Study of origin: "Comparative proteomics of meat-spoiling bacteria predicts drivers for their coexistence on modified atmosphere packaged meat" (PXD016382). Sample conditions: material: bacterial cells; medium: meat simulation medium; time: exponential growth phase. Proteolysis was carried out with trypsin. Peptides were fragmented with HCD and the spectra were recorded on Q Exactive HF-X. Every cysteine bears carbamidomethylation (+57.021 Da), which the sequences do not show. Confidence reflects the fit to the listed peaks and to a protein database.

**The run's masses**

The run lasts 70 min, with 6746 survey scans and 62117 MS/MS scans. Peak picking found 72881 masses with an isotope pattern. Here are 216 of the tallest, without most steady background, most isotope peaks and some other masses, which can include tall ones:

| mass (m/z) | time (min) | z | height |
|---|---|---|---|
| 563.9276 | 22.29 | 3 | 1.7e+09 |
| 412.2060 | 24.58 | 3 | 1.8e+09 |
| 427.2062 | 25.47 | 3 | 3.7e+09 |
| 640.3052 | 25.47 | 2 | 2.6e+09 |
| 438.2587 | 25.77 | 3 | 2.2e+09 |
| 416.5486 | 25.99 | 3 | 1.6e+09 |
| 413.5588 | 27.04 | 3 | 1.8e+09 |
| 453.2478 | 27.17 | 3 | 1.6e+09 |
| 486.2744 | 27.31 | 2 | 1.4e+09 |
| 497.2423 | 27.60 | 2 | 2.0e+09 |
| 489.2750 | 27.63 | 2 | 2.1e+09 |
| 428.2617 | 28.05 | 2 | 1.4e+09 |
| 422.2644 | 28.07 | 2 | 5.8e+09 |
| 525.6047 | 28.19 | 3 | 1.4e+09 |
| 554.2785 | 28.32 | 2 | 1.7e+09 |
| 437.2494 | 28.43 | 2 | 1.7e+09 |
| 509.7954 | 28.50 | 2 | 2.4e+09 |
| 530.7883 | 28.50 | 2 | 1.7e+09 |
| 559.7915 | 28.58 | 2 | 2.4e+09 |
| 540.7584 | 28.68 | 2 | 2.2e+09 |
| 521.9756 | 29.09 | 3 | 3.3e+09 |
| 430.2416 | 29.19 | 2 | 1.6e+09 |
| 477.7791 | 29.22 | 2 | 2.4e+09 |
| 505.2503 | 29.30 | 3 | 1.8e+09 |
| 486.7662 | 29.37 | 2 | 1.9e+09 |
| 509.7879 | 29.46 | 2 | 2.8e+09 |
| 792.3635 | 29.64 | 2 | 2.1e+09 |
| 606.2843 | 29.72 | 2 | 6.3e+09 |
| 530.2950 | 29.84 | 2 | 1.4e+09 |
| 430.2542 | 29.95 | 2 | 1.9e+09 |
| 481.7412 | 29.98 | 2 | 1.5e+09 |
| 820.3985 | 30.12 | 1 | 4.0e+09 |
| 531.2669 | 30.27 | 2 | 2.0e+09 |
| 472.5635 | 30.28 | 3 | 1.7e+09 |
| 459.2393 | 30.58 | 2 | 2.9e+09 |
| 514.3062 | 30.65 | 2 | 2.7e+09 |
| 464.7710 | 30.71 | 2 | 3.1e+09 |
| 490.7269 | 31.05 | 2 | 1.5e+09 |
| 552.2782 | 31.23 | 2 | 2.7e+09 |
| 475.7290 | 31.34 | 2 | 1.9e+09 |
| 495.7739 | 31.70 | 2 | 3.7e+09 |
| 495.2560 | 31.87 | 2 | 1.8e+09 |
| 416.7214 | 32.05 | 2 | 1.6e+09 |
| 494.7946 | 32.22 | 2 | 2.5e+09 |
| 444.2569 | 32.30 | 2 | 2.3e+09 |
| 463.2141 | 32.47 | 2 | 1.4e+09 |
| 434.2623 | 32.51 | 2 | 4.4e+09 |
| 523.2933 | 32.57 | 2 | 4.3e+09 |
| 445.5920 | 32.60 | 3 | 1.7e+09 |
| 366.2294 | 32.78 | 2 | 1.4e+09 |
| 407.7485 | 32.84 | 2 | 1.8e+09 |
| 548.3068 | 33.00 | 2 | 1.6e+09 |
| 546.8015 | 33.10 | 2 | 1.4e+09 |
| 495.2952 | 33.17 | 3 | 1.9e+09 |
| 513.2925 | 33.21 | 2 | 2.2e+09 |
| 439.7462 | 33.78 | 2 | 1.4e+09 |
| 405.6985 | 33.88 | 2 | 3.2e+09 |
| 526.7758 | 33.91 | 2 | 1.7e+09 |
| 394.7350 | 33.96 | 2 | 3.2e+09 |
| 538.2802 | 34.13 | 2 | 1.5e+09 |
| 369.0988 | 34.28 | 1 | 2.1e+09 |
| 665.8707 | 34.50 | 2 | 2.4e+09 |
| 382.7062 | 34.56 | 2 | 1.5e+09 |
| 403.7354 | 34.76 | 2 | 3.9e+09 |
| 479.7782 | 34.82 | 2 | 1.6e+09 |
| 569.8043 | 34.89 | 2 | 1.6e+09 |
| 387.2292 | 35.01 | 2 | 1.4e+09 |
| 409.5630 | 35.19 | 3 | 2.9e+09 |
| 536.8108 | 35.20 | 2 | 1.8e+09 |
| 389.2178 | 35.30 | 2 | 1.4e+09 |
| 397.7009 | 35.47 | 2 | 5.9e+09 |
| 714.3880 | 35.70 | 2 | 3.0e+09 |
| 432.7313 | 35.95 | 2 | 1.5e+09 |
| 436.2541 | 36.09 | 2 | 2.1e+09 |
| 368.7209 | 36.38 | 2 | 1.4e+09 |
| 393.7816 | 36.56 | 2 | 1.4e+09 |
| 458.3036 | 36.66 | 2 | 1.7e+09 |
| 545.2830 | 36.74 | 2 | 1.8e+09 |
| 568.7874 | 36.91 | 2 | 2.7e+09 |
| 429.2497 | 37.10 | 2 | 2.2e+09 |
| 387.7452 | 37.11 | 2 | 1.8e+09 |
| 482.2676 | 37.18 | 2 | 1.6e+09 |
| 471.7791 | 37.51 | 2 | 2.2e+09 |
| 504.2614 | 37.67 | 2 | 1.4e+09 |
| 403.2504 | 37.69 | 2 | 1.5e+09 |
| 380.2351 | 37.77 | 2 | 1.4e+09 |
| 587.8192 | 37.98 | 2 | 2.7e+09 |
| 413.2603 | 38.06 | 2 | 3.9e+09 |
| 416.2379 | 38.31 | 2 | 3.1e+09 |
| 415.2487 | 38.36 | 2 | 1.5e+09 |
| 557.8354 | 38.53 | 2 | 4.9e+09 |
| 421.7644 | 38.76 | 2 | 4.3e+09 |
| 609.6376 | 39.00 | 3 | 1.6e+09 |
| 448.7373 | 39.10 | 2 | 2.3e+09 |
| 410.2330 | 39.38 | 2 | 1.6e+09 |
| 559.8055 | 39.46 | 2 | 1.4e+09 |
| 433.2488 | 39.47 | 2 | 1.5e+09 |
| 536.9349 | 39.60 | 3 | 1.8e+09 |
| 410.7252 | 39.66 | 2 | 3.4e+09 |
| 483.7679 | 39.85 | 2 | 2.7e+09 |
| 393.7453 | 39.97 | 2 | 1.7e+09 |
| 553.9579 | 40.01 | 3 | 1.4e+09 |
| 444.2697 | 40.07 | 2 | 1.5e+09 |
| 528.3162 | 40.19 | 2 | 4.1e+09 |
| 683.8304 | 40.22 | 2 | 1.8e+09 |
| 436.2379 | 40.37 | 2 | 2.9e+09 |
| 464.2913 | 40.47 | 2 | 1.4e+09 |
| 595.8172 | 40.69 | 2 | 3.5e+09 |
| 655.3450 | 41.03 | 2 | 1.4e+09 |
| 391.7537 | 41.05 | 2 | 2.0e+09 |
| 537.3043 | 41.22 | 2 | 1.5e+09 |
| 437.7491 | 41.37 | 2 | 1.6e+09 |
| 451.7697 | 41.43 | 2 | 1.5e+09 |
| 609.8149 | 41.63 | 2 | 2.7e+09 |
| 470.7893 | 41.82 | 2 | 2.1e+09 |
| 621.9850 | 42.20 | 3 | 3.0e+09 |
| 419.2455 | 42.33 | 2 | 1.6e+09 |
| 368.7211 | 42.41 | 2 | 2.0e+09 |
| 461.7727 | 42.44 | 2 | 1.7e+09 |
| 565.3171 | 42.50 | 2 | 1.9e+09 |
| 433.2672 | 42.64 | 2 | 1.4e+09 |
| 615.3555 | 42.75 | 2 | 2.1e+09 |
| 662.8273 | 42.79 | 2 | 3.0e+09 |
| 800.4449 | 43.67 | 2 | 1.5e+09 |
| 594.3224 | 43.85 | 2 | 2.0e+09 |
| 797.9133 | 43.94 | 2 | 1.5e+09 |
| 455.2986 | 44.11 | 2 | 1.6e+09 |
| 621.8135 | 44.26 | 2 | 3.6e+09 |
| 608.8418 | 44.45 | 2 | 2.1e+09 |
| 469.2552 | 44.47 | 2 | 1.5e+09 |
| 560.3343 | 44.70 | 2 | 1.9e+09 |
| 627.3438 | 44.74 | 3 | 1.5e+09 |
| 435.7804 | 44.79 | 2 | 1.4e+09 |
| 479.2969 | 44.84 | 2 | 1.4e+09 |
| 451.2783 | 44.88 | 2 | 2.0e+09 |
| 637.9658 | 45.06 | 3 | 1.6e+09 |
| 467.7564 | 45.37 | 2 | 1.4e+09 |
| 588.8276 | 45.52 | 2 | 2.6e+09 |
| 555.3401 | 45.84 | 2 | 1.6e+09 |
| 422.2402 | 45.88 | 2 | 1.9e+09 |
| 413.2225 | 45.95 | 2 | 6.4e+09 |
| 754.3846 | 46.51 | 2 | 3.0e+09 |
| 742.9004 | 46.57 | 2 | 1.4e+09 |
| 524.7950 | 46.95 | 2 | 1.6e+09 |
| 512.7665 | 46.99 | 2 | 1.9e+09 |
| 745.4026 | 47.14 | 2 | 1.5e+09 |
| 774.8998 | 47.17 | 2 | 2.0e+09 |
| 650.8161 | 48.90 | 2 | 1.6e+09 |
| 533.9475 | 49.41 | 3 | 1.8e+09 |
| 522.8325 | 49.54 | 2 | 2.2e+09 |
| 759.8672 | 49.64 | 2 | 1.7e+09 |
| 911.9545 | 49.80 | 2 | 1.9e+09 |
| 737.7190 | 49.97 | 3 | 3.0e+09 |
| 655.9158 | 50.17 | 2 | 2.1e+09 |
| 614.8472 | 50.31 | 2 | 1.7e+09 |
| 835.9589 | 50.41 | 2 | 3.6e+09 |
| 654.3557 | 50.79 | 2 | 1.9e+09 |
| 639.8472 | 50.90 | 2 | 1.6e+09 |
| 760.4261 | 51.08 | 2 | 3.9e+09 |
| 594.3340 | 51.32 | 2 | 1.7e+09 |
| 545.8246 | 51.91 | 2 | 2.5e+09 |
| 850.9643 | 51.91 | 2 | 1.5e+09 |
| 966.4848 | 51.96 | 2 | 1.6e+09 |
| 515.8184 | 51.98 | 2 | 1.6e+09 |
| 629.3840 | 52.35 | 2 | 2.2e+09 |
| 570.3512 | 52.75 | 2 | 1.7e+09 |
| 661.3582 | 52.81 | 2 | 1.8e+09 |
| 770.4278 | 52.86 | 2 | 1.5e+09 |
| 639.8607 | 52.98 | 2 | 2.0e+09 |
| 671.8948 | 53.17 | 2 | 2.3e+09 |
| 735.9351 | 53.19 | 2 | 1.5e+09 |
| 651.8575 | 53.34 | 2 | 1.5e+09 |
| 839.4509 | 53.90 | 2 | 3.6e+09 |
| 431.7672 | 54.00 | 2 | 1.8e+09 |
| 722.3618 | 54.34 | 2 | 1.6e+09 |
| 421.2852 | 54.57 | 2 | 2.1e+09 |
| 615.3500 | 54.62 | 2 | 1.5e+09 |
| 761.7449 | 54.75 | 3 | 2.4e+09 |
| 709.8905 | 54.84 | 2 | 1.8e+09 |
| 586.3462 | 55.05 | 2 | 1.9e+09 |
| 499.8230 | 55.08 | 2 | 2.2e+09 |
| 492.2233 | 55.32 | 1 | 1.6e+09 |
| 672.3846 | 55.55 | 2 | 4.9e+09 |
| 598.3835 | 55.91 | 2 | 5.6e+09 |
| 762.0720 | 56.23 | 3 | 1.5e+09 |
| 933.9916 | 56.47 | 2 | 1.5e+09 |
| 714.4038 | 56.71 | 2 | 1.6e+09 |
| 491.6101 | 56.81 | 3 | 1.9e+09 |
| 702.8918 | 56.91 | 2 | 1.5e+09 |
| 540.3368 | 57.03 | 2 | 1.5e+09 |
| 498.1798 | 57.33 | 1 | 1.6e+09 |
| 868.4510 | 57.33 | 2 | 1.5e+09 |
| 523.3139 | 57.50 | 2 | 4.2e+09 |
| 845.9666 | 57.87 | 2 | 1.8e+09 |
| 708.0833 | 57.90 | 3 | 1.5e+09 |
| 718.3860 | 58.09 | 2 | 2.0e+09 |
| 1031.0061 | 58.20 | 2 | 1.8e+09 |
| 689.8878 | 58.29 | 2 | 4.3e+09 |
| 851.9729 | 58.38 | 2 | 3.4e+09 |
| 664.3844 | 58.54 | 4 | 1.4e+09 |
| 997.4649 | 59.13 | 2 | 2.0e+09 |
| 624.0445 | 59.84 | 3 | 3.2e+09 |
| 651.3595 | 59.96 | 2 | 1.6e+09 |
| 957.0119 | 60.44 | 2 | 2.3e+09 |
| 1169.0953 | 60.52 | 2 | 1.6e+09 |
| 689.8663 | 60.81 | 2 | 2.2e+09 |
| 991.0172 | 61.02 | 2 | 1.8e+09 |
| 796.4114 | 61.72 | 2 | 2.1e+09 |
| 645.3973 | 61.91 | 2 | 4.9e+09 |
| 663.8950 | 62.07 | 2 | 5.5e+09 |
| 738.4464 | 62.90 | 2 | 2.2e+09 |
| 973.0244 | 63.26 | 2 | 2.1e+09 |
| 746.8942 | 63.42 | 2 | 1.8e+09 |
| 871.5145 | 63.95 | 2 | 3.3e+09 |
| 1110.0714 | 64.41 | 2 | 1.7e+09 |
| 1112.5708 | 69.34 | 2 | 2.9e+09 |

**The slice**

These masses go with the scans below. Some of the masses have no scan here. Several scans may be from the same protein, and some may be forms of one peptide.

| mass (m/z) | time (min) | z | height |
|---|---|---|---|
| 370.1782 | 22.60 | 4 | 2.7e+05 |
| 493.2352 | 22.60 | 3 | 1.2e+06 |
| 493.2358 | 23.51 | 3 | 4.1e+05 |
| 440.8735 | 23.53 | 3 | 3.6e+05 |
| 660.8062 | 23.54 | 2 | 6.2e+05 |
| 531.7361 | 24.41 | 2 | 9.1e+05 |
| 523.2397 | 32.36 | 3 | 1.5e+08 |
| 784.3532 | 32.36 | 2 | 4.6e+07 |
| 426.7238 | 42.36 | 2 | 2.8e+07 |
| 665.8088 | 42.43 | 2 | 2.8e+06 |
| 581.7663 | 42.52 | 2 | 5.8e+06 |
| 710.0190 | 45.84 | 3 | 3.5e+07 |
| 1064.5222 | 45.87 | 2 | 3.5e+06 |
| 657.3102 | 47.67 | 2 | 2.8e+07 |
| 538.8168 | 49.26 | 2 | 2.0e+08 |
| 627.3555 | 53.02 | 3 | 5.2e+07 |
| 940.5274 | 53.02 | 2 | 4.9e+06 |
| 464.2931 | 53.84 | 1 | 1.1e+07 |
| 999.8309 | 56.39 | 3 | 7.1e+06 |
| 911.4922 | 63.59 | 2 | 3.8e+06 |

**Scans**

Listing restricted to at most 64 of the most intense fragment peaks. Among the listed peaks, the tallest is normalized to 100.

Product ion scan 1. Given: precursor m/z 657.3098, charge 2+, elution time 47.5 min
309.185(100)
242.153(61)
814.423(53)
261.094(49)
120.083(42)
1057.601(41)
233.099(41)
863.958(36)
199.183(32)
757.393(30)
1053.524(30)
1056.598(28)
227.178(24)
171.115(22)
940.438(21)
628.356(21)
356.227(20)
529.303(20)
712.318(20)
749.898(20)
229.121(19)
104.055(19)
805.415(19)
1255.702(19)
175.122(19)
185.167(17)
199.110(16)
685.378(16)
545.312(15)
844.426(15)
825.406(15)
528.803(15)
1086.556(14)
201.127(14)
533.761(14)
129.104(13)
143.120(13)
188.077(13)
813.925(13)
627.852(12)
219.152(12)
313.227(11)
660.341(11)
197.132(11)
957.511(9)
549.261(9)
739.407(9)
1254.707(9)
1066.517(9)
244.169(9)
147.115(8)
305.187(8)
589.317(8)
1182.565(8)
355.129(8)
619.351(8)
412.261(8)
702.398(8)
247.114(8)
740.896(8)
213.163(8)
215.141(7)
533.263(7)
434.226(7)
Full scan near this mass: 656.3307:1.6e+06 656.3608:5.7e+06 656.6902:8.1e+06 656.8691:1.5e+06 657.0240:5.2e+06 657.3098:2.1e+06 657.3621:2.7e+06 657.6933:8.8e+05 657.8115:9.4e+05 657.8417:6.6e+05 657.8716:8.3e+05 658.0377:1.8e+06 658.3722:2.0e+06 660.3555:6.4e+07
Peak identities: 261.094 b2, 233.099 a2, 1053.524 y9, 940.438 y8, 712.318 y6, 104.055 Imm-M, 825.406 y7, 129.104 y1-18, 549.261 y5, 147.115 y1, 305.187 y3, 1182.565 y10, 434.226 y4
Peptide: MELDLYDETGK, probability 0.99
Protein: Endoribonuclease YbeY (ybeY, A0A2R8A019)
Probable second peptide in the scan: AGLVEENPTPEKIEWVR, charge 3, m/z 656.36; its peaks: 175.122 y1, 242.153 b3, 589.317 y4, 702.398 y5, 1056.598 y8, 1254.707 y10

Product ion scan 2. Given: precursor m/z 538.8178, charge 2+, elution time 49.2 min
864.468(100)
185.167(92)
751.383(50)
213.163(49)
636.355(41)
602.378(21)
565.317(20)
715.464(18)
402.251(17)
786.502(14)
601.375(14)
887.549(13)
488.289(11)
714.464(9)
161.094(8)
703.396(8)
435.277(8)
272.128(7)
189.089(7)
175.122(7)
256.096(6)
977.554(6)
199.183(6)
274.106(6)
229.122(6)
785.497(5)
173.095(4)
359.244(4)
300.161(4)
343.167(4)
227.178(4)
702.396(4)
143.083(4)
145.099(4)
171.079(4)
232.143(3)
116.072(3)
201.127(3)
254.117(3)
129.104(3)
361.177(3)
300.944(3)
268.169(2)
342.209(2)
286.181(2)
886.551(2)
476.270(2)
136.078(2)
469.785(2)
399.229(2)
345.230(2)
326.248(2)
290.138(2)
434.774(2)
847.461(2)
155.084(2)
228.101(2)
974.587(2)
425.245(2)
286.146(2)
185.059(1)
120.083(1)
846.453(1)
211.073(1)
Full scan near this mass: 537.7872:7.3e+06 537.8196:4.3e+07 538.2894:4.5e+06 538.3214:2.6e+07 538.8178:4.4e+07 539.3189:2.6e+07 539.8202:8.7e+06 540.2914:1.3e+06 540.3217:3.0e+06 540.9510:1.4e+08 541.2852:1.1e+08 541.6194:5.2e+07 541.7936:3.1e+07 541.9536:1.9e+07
Peak identities: 864.468 y8, 185.167 a2, 751.383 y7, 213.163 b2, 636.355 y6, 565.317 y5, 402.251 y4, 175.122 y1, 977.554 y9, 199.183 int. IL-28, 229.122 int. LD, 300.161 int. LDA, 227.178 int. IL, 232.143 y2, 201.127 int. LD-28, 342.209 int. ILD, 136.078 Imm-Y, 345.230 y3, 326.248 b3, 846.453 y8-18
Peptide: VILDAYGLGR, probability 0.99
Protein: Endoribonuclease YbeY (ybeY, A0A2R8A019)
Probable second peptide in the scan: TSTALIEALR, charge 2, m/z 537.82; its peaks: 189.089 b2, 290.138 b3, 359.244 y3, 361.177 b4, 488.289 y4, 601.375 y5, 714.464 y6, 785.497 y7, 886.551 y8

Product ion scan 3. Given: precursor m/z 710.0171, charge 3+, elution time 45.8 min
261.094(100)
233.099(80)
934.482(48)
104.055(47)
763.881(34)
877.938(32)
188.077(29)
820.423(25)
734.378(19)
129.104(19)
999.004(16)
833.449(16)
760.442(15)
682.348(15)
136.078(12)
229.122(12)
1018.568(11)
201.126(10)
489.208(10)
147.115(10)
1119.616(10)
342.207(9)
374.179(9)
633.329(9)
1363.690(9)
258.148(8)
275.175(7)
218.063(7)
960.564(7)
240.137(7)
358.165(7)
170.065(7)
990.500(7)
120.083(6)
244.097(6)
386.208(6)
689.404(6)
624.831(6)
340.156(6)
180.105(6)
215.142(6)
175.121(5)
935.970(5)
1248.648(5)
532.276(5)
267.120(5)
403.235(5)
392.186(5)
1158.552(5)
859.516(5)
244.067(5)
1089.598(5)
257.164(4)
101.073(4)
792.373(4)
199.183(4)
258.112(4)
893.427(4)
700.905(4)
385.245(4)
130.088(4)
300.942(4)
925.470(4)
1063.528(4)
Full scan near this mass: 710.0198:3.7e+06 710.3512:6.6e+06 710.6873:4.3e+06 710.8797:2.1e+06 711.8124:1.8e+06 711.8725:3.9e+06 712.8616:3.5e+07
Compared with scan 1, this peptide measures about 814.42 Da heavier. The peaks in common include scan 1's b2 and y1. Moved by the same mass: scan 1's y3 to 1119.616 (y10 here), y5 to 1363.690 (y12 here).
Peak identities: 261.094 b2, 233.099 a2, 934.482 y16^2, 104.055 Imm-M, 763.881 y13^2, 877.938 y15^2, 820.423 y14^2, 734.378 y6, 129.104 y1-18, 999.004 y17^2, 833.449 y7, 682.348 y12^2, 136.078 Imm-Y, 229.122 int. LD, 1018.568 y9, 201.126 int. VT, 489.208 b4, 147.115 y1, 1119.616 y10, 342.207 int. LDL, 374.179 b3, 633.329 y5, 1363.690 y12, 258.148 y2-17, 275.175 y2, 358.165 int. ELD, 386.208 y3-17, 624.831 y11^2, 340.156 int. ELD-18, 532.276 y4, 403.235 y3, 392.186 int. DLY, 257.164 y2-18, 101.073 Imm-Q, 258.112 int. EQ, 130.088 y1-17, 925.470 y16-18^2
Peptide: MELDLYDETGKVTTEQQK, probability 0.99
Protein: Endoribonuclease YbeY (ybeY, A0A2R8A019)

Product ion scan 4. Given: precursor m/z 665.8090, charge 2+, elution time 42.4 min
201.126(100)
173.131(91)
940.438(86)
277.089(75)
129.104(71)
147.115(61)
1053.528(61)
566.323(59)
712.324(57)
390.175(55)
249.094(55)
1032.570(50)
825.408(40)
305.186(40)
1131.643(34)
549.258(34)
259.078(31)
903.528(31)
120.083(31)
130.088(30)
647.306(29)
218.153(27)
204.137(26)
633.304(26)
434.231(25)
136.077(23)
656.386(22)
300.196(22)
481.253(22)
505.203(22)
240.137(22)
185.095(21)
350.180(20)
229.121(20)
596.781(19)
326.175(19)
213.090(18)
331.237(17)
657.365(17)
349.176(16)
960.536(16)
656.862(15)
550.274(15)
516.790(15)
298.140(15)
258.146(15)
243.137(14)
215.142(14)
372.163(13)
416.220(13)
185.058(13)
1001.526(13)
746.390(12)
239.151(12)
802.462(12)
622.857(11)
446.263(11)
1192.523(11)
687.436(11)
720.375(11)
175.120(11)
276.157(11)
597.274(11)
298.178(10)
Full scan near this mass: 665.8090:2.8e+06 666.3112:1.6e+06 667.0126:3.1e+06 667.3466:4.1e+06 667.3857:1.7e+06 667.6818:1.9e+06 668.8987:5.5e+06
Peak identities: 201.126 int. LD-28, 940.438 y8, 277.089 b2, 129.104 y1-18, 147.115 y1, 1053.528 y9, 712.324 y6, 390.175 b3, 249.094 a2, 825.408 y7, 305.186 y3, 549.258 y5, 259.078 b2-18, 130.088 y1-17, 204.137 y2, 633.304 prec-64^2, 434.231 y4, 136.077 Imm-Y, 505.203 b4, 229.121 int. LD, 326.175 b3-64, 213.090 b2-64, 243.137 int. EL, 215.142 int. EL-28, 372.163 b3-18, 416.220 y4-18
Peptide: M(+15.99)ELDLYDETGK with an M+1 precursor, probability 0.99
Protein: Endoribonuclease YbeY (ybeY, A0A2R8A019)

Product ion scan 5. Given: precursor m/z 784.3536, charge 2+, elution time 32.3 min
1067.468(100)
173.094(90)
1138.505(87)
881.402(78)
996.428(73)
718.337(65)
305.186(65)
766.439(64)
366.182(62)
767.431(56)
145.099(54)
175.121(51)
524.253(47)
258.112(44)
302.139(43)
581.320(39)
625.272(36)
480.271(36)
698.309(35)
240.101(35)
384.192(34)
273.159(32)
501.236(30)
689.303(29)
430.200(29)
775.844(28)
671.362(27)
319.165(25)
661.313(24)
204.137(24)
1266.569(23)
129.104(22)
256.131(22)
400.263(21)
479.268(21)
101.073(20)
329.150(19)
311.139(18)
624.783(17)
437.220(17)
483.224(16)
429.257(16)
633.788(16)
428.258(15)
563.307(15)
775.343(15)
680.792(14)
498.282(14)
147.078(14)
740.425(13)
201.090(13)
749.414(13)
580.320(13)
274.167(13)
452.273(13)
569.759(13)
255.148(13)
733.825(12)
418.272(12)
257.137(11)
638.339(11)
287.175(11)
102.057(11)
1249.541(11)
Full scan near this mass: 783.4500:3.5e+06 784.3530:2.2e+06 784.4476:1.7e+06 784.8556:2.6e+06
Peak identities: 1067.468 y9, 173.094 b2, 1138.505 y10, 881.402 y7, 996.428 y8, 718.337 y6, 145.099 a2, 175.121 y1, 524.253 y4, 258.112 int. EQ, 302.139 b3, 625.272 y11-17^2, 698.309 y12^2, 240.101 int. EQ-18, 501.236 b5, 689.303 y12-18^2, 430.200 b4, 775.844 prec-17^2, 661.313 y5, 1266.569 y11, 101.073 Imm-Q, 329.150 int. AEQ, 311.139 int. AEQ-18, 624.783 y11-18^2, 437.220 y3, 483.224 b5-18, 633.788 y11^2, 775.343 prec-18^2, 201.090 int. AE, 569.759 y10^2, 733.825 y13^2, 102.057 Imm-E, 1249.541 y11-17
Peptide: TAEQAADYGHSFDR, probability 0.99
Protein: Endoribonuclease YbeY (ybeY, A0A2R8A019)

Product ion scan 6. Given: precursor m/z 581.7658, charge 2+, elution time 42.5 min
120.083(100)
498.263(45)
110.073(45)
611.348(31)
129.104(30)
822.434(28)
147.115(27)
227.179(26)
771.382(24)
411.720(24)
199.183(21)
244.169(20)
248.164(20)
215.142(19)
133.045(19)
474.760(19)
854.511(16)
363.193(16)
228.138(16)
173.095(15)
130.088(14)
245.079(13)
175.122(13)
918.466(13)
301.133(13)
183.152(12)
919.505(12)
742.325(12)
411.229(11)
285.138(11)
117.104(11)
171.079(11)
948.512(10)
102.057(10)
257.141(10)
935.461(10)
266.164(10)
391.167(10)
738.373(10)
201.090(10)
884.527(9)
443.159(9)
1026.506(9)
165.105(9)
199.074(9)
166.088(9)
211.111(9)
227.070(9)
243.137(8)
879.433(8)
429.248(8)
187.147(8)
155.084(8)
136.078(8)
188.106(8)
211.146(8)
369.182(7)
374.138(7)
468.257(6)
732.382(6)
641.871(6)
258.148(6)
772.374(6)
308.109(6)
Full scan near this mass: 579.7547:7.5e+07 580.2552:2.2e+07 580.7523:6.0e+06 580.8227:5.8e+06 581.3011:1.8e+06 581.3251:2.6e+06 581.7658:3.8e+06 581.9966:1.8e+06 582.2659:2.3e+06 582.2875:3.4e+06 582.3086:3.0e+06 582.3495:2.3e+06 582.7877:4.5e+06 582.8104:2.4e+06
Peak identities: 120.083 Imm-F, 498.263 y4, 611.348 y5, 129.104 y1-18, 147.115 y1, 771.382 y6, 248.164 y2, 133.045 Imm-C(cam), 130.088 y1-17, 245.079 b2, 411.229 y3, 102.057 a1, 227.070 b2-18, 136.078 Imm-Y, 374.138 b3-18
Peptide: EDFCISYTK, probability 0.99
Protein: PadR family transcriptional regulator (CKN69_12815, A0A2R8A292)

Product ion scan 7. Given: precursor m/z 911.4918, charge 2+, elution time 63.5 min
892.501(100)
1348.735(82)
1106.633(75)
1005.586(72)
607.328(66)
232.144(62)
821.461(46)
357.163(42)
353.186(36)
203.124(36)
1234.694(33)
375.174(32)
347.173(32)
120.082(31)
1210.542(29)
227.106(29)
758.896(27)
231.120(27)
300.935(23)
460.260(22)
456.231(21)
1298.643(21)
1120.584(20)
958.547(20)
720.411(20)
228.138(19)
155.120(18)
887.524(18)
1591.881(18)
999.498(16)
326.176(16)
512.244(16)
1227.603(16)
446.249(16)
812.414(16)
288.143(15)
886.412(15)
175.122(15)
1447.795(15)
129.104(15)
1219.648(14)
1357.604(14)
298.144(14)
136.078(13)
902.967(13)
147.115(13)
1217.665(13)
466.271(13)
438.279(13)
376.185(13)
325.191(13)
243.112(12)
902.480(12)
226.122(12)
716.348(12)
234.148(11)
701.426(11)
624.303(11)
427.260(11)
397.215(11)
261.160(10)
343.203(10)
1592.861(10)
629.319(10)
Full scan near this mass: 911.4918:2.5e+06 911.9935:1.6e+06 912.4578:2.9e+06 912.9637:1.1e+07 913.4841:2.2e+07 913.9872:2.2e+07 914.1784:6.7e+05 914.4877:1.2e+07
Peak identities: 892.501 y8, 1348.735 y12, 1106.633 y10, 1005.586 y9, 607.328 y5, 232.144 y2, 821.461 y7, 357.163 b4-18, 203.124 a2, 1234.694 y11, 375.174 b4, 347.173 y3, 120.082 Imm-F, 231.120 b2, 460.260 y4, 456.231 b5-18, 720.411 y6, 1591.881 y15, 288.143 b3, 175.122 y1, 1447.795 y13, 902.967 prec-17^2, 1217.665 y11-17, 325.191 int. QTI-18, 243.112 int. NQ, 902.480 prec-18^2, 716.348 b7, 343.203 int. QTI
Peptide: VMGSVNQTIATIFLDGR, probability 0.99
Protein: 3-dehydroquinate synthase domain-containing protein (CKN69_10450, A0A7Z8CZ49)

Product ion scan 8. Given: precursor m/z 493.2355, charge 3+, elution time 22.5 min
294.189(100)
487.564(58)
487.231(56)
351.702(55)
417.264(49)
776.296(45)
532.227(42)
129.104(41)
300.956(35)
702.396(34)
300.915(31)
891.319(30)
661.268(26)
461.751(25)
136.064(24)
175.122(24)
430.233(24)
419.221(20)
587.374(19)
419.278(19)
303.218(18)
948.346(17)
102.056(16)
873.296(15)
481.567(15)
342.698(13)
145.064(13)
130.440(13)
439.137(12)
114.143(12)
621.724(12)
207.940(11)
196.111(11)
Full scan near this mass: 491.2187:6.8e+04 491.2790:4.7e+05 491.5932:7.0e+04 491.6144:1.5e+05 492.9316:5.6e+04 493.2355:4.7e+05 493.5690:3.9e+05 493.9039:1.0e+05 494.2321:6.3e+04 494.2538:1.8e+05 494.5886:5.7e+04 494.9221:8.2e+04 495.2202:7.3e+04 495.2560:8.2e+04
Peak identities: 294.189 y5^2, 487.564 prec-17^3, 487.231 prec-18^3, 351.702 y6^2, 417.264 y3, 776.296 b6, 532.227 b4, 702.396 y6, 891.319 b7, 661.268 b5, 136.064 b2-17^2, 175.122 y1, 587.374 y5, 303.218 y2, 948.346 b8, 102.056 Imm-E
Peptide: MREDEDN(+0.98)GLNKR, probability 0.99
Protein: PadR family transcriptional regulator (CKN69_12815, A0A2R8A292)

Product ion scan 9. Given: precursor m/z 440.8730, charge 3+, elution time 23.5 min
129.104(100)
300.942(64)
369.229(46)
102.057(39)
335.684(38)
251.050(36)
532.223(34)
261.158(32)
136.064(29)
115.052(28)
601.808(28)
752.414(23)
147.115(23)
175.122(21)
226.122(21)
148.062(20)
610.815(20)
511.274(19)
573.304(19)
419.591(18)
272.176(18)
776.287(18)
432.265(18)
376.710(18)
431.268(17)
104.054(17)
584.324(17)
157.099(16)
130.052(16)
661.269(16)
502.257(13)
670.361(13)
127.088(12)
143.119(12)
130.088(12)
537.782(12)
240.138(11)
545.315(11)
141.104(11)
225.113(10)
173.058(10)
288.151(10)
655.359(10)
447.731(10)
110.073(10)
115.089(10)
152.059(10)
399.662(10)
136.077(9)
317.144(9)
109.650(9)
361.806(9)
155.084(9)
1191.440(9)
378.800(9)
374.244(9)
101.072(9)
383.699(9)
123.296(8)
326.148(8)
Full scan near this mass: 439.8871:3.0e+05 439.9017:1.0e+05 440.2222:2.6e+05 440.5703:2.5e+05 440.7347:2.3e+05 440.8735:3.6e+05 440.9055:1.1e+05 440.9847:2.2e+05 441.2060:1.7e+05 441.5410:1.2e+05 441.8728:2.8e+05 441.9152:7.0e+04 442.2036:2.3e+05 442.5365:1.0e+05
Relative to scan 8, this peptide measures about 157.09 Da lighter. Recurring here: scan 8's b4, b5 and b6. Shifted by that mass: that scan's y6 to 545.315 (y5 here).
Peak identities: 129.104 y1-18, 102.057 Imm-E, 532.223 b4, 261.158 y2, 136.064 b2-17^2, 147.115 y1, 776.287 b6, 431.268 y4, 104.054 Imm-M, 661.269 b5, 130.088 y1-17, 545.315 y5, 288.151 b2, 374.244 y3
Peptide: MREDEDNGLNK, probability 0.99
Protein: PadR family transcriptional regulator (CKN69_12815, A0A2R8A292)
Probable second peptide in the scan: EPATNPPR, charge 2, m/z 441.23; its peaks: 175.122 y1, 272.176 y2, 369.229 y3, 584.324 y5, 655.359 y6, 752.414 y7

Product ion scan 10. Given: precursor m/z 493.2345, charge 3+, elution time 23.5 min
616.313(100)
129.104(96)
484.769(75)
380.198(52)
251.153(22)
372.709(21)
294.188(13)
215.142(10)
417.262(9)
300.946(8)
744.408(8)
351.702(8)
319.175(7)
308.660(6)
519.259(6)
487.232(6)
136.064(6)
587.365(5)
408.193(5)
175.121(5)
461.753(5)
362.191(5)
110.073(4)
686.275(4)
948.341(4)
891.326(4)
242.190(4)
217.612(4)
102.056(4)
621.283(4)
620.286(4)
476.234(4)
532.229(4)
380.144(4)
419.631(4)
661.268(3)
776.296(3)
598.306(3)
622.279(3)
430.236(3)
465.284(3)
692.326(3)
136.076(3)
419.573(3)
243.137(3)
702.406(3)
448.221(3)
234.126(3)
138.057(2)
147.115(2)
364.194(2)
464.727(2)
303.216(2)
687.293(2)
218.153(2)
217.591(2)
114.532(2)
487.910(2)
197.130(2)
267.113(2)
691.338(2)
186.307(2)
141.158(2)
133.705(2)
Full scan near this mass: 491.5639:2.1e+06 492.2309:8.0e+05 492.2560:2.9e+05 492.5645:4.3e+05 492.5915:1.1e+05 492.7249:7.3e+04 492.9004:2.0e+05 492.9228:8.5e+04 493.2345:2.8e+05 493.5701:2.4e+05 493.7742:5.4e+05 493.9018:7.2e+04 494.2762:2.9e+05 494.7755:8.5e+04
Same precursor as scan 8. Recurring here: scan 8's b8, y1, y2, y3, y5, y5^2, y6 and y6^2.
Peak identities: 294.188 y5^2, 417.262 y3, 351.702 y6^2, 487.232 prec-18^3, 136.064 b2-17^2, 587.365 y5, 175.121 y1, 948.341 b8, 891.326 b7, 102.056 Imm-E, 532.229 b4, 380.144 b6-17^2, 661.268 b5, 776.296 b6, 702.406 y6, 464.727 y8-18^2, 303.216 y2
Peptide: MREDEDN(+0.98)GLNKR, probability 0.90
Protein: PadR family transcriptional regulator (CKN69_12815, A0A2R8A292)

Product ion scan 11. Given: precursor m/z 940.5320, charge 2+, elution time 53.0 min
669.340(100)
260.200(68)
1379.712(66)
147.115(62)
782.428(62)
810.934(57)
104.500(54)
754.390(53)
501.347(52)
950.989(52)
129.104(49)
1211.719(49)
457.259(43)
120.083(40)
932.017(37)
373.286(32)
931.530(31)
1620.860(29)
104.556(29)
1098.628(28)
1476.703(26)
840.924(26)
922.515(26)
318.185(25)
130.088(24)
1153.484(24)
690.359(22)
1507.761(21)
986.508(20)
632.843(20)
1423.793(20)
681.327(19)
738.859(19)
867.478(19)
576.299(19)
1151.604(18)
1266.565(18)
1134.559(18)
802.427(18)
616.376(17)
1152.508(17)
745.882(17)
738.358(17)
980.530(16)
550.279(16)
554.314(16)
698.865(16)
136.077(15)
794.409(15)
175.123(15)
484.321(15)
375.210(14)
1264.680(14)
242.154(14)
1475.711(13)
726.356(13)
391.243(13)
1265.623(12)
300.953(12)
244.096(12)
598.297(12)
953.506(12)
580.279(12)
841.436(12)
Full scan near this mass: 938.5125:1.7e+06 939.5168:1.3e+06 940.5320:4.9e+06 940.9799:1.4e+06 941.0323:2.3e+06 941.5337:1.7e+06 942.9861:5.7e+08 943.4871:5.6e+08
Peak identities: 669.340 b7, 260.200 y2, 1379.712 b14, 147.115 y1, 782.428 b8, 810.934 b16^2, 754.390 b15^2, 501.347 y4, 129.104 y1-18, 1211.719 y11, 457.259 b5, 932.017 prec-17^2, 373.286 y3, 931.530 prec-18^2, 1620.860 b16, 1098.628 y10, 130.088 y1-17, 690.359 b14^2, 1507.761 b15, 632.843 b13^2, 1423.793 y13, 867.478 b17^2, 576.299 b12^2, 1151.604 b12, 1134.559 b12-17, 802.427 b16-17^2, 616.376 y5, 745.882 b15-17^2, 980.530 b10, 554.314 b6, 484.321 y4-17, 1264.680 b13, 242.154 int. QL, 244.096 int. DQ
Peptide: GSVGRPDLPTGNLDQLLK, probability 0.99
Protein: MBL fold metallo-hydrolase (CKN69_05830, A0A7Z8D0Q9)

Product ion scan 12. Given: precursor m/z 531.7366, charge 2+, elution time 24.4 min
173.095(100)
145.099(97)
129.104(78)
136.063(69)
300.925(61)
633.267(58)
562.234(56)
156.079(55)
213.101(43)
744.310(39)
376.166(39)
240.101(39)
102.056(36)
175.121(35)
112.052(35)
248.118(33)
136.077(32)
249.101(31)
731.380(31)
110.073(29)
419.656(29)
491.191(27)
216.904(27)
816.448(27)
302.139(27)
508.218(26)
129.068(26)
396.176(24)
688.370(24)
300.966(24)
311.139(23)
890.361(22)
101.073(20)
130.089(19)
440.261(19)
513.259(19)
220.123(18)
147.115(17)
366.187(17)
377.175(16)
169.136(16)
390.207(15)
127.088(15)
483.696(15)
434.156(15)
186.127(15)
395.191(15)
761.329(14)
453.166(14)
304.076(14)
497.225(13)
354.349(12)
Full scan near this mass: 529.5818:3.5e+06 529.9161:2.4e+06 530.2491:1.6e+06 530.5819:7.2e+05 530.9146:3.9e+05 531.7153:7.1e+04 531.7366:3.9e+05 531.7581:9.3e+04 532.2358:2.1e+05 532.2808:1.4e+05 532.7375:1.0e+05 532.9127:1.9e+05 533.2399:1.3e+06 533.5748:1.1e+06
Relative to scan 5, the neutral mass is about 505.23 Da lighter. The peaks in common include scan 5's b2 and b3. Shifted by that mass: that scan's y5 to 156.079 (y1 here), y6 to 213.101 (y2 here), y7 to 376.166 (y3 here), y8 to 491.191 (y4 here), y9 to 562.234 (y5 here).
Peak identities: 173.095 b2, 145.099 a2, 633.267 y6, 562.234 y5, 156.079 y1, 213.101 y2, 744.310 y7-17, 376.166 y3, 102.056 Imm-E, 136.077 Imm-Y, 110.073 Imm-H, 491.191 y4, 302.139 b3, 101.073 Imm-Q, 761.329 y7
Peptide: TAEQAADYGH, probability 0.99
Protein: Endoribonuclease YbeY (ybeY, A0A2R8A019)

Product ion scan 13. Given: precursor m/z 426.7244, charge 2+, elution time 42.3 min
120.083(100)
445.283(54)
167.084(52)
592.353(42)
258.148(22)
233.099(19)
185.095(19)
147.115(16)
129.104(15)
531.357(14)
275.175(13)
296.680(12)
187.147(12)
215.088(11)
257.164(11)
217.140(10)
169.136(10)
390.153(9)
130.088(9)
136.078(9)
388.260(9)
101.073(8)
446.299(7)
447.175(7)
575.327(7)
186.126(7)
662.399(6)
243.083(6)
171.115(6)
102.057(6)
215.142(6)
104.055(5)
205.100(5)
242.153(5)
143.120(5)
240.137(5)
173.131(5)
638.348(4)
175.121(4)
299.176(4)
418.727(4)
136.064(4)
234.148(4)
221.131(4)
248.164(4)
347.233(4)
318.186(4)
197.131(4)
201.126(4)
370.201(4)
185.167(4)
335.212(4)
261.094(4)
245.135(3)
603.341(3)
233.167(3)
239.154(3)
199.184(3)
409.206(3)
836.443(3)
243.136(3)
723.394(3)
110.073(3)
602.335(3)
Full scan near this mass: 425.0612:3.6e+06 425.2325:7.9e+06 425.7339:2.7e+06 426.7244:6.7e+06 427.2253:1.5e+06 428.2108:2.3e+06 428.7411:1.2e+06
Peak identities: 120.083 Imm-F, 445.283 y4, 592.353 y5, 258.148 y2-17, 233.099 a2, 147.115 y1, 129.104 y1-18, 275.175 y2, 296.680 y5^2, 257.164 y2-18, 390.153 b3-18, 130.088 y1-17, 388.260 y3, 101.073 Imm-Q, 447.175 b4-18, 575.327 y5-17, 243.083 b2-18, 171.115 int. GL, 102.057 a1, 104.055 Imm-M, 205.100 int. FG, 242.153 int. LQ, 143.120 int. GL-28, 299.176 int. GLQ, 318.186 int. FGL, 261.094 b2, 723.394 y6
Peptide: EMFGLQK, probability 0.99
Protein: Endoribonuclease YbeY (ybeY, A0A2R8A019)

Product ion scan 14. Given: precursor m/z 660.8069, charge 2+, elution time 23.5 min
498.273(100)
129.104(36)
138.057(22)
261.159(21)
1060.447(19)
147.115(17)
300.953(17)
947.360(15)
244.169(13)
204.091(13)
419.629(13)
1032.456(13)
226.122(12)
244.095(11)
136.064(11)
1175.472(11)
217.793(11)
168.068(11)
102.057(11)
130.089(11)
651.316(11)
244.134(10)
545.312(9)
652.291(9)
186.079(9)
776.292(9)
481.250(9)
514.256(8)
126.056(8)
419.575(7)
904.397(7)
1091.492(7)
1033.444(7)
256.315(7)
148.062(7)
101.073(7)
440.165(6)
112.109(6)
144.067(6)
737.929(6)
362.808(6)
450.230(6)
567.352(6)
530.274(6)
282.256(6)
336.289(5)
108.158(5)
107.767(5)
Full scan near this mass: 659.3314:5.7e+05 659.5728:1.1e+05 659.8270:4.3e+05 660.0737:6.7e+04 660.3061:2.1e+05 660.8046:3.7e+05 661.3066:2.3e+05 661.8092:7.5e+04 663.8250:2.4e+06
Same neutral mass as scan 9, at another charge and at about the same time. The peaks in common include that scan's b6, y1, y2 and y5.
Peak identities: 129.104 y1-18, 261.159 y2, 1060.447 b9, 147.115 y1, 947.360 b8, 1032.456 a9, 102.057 Imm-E, 130.089 y1-17, 244.134 y2-17, 545.312 y5, 652.291 prec-17^2, 776.292 b6, 904.397 y8, 1033.444 y9
Peptide: MREDEDNGLNK, probability 0.99
Protein: PadR family transcriptional regulator (CKN69_12815, A0A2R8A292)

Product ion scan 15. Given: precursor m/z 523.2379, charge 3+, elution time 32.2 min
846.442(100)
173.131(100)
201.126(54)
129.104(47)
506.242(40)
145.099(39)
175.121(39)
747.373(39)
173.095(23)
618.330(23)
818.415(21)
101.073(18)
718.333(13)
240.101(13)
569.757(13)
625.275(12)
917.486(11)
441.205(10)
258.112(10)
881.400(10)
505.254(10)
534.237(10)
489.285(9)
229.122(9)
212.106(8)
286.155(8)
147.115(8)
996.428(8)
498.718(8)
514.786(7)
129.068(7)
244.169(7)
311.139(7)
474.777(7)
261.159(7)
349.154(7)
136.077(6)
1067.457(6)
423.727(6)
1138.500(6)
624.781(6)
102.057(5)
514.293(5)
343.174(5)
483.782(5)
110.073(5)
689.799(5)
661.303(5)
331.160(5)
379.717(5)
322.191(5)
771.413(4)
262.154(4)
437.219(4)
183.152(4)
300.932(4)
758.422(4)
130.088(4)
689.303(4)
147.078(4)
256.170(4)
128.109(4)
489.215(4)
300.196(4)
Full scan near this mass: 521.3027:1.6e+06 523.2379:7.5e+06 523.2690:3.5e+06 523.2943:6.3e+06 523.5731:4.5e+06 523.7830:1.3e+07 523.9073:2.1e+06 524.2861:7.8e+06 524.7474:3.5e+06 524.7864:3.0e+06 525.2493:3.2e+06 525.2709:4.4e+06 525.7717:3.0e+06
The same neutral mass as scan 5, at another charge and at about the same time. Recurring here: scan 5's y1, y3, y6, y7, y8, y9, y10 and y10^2.
Peak identities: 506.242 y4-18, 145.099 a2, 175.121 y1, 173.095 b2, 101.073 Imm-Q, 718.333 y6, 569.757 y10^2, 625.275 y11-17^2, 441.205 y7^2, 258.112 int. AAD, 881.400 y7, 534.237 y9^2, 996.428 y8, 498.718 y8^2, 136.077 Imm-Y, 1067.457 y9, 1138.500 y10, 624.781 y11-18^2, 102.057 Imm-E, 110.073 Imm-H, 689.799 y12-17^2, 331.160 y5^2, 437.219 y3, 689.303 y12-18^2
Peptide: TAEQAADYGHSFDR, probability 0.99
Protein: Endoribonuclease YbeY (ybeY, A0A2R8A019)

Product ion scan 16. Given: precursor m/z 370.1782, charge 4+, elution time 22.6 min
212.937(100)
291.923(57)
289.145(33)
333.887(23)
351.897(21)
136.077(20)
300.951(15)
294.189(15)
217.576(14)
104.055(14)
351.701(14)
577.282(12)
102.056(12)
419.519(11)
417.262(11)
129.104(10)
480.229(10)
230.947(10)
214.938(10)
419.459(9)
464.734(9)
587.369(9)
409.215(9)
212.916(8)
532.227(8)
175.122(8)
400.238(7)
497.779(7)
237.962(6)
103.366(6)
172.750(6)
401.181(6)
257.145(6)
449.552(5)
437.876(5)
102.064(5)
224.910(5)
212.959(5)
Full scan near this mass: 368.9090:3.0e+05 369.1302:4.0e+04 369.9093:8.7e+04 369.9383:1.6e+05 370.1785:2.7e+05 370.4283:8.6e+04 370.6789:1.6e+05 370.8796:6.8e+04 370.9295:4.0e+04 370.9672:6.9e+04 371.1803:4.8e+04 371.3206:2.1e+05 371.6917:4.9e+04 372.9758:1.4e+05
The same neutral mass as scan 8, in a different charge state and at about the same time. Recurring here: that scan's b4, y1, y3, y5, y5^2 and y6^2.
Peak identities: 294.189 y5^2, 104.055 Imm-M, 351.701 y6^2, 102.056 Imm-E, 417.262 y3, 464.734 y8-18^2, 587.369 y5, 409.215 y7^2, 532.227 b4, 175.122 y1, 400.238 y3-17, 401.181 int. RED, 449.552 y11^3
Peptide: MREDEDN(+0.98)GLNKR, probability 0.99
Protein: PadR family transcriptional regulator (CKN69_12815, A0A2R8A292)

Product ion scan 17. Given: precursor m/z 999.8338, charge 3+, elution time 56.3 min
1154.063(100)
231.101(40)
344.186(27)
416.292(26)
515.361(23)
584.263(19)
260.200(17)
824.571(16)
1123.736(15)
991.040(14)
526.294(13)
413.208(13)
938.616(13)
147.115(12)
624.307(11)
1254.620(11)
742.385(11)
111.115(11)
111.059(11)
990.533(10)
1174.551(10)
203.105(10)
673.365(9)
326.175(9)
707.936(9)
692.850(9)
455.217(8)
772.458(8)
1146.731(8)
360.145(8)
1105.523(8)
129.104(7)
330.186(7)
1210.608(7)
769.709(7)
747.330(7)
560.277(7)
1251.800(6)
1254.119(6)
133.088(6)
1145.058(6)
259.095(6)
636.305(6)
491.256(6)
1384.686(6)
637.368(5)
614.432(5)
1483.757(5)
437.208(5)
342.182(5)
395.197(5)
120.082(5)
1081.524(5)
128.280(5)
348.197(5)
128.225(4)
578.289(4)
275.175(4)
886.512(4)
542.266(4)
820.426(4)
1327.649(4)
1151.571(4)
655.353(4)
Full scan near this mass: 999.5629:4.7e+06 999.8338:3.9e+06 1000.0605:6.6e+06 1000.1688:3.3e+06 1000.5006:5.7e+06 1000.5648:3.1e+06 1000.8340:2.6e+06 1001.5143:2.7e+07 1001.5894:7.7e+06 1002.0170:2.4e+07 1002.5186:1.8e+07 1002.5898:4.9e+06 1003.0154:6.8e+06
Peak identities: 1154.063 y21^2, 231.101 b2, 344.186 b3, 147.115 y1, 624.307 y5, 1254.620 y23^2 iso1, 203.105 a2, 673.365 b6-18, 326.175 b3-18, 1105.523 y20^2, 129.104 y1-18, 330.186 int. LFS-18, 1210.608 y22^2, 560.277 b5-18, 1254.119 y23^2, 1145.058 y21-18^2, 491.256 b4, 637.368 int. PPETIV, 120.082 Imm-F, 348.197 int. LFS, 578.289 b5, 275.175 y2, 820.426 y7-18, 1327.649 y24^2
Peptide: TELFSLPPETIVYSGHGDDTTIGYEQK, probability 0.90
Protein: MBL fold metallo-hydrolase (CKN69_05830, A0A7Z8D0Q9)

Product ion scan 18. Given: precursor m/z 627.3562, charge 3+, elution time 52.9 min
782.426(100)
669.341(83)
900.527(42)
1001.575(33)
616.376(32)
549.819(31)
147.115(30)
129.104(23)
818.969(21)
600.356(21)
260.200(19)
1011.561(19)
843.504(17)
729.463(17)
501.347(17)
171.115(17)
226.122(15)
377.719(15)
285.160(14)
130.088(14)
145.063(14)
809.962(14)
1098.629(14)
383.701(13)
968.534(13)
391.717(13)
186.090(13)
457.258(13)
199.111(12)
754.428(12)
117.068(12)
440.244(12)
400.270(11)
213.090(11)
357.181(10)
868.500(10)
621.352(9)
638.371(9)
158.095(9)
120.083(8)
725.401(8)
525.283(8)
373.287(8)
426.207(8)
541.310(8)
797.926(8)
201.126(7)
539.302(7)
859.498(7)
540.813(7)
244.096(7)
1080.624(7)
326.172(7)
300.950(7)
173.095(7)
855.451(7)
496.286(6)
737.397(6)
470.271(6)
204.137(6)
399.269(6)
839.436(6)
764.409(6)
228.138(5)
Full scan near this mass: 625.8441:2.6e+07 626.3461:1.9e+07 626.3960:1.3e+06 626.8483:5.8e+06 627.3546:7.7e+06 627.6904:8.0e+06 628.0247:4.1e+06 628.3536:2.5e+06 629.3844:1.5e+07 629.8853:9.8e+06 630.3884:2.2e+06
The same neutral mass as scan 11, at another charge and at about the same time. Recurring here: scan 11's b7, b8, y1, y2, y3, y4, y5 and y10.
Peak identities: 782.426 b8, 669.341 b7, 900.527 y8, 1001.575 y9, 616.376 y5, 549.819 y10^2, 147.115 y1, 129.104 y1-18, 818.969 y15^2, 260.200 y2, 843.504 y7, 729.463 y6, 501.347 y4, 171.115 int. PT-28, 226.122 b3-18, 285.160 int. GNL, 130.088 y1-17, 145.063 b2, 809.962 y15-18^2, 1098.629 y10, 391.717 b8^2, 457.258 b5, 199.111 int. PT, 754.428 a8, 117.068 a2, 440.244 b9^2, 213.090 int. PD, 357.181 int. LDQ, 868.500 y16^2, 621.352 prec-18^3, 373.287 y3, 541.310 y10-17^2, 859.498 y16-18^2, 540.813 y10-18^2, 244.096 int. DQ, 1080.624 y10-18, 326.172 b7-18^2, 470.271 int. LDQL, 764.409 b8-18, 228.138 int. NL
Peptide: GSVGRPDLPTGNLDQLLK, probability 0.99
Protein: MBL fold metallo-hydrolase (CKN69_05830, A0A7Z8D0Q9)

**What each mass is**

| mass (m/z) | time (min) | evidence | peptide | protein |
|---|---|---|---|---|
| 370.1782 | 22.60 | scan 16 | MREDEDN(+0.98)GLNKR | PadR family transcriptional regulator (A0A2R8A292) |
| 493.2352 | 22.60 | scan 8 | MREDEDN(+0.98)GLNKR | PadR family transcriptional regulator (A0A2R8A292) |
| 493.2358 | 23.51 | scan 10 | MREDEDN(+0.98)GLNKR | PadR family transcriptional regulator (A0A2R8A292) |
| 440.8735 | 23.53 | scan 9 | MREDEDNGLNK | PadR family transcriptional regulator (A0A2R8A292) |
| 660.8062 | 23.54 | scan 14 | MREDEDNGLNK | PadR family transcriptional regulator (A0A2R8A292) |
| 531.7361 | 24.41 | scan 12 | TAEQAADYGH | ybeY |
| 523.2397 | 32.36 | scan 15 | TAEQAADYGHSFDR | ybeY |
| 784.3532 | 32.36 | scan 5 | TAEQAADYGHSFDR | ybeY |
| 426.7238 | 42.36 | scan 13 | EMFGLQK | ybeY |
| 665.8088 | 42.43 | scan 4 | M(+15.99)ELDLYDETGK with an M+1 precursor | ybeY |
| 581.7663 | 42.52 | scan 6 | EDFCISYTK | PadR family transcriptional regulator (A0A2R8A292) |
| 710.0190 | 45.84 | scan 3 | MELDLYDETGKVTTEQQK | ybeY |
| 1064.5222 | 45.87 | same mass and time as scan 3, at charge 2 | MELDLYDETGKVTTEQQK | ybeY |
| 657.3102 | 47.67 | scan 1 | MELDLYDETGK | ybeY |
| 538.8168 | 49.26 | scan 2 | VILDAYGLGR | ybeY |
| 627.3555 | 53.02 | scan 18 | GSVGRPDLPTGNLDQLLK | MBL fold metallo-hydrolase (A0A7Z8D0Q9) |
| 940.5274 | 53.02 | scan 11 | GSVGRPDLPTGNLDQLLK | MBL fold metallo-hydrolase (A0A7Z8D0Q9) |
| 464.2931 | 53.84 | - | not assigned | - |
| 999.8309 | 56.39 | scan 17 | TELFSLPPETIVYSGHGDDTTIGYEQK | MBL fold metallo-hydrolase (A0A7Z8D0Q9) |
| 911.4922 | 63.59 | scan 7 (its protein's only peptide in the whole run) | VMGSVNQTIATIFLDGR | 3-dehydroquinate synthase domain-containing protein (A0A7Z8CZ49) (rests on one peptide) |

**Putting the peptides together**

- Scans 1, 2, 3, 4, 5, 12, 13 and 15: 6 peptides of Endoribonuclease YbeY (ybeY, A0A2R8A019). These scans cover residues 1-18, 103-116 and 142-158 of its 158 residues.
- Scans 6, 8, 9, 10, 14 and 16: 3 peptides of PadR family transcriptional regulator (CKN69_12815, A0A2R8A292). These scans cover residues 55-63 and 101-112 of its 114 residues.
- Scans 11, 17 and 18: 2 peptides of MBL fold metallo-hydrolase (CKN69_05830, A0A7Z8D0Q9). These scans cover residues 153-170 and 174-200 of its 206 residues.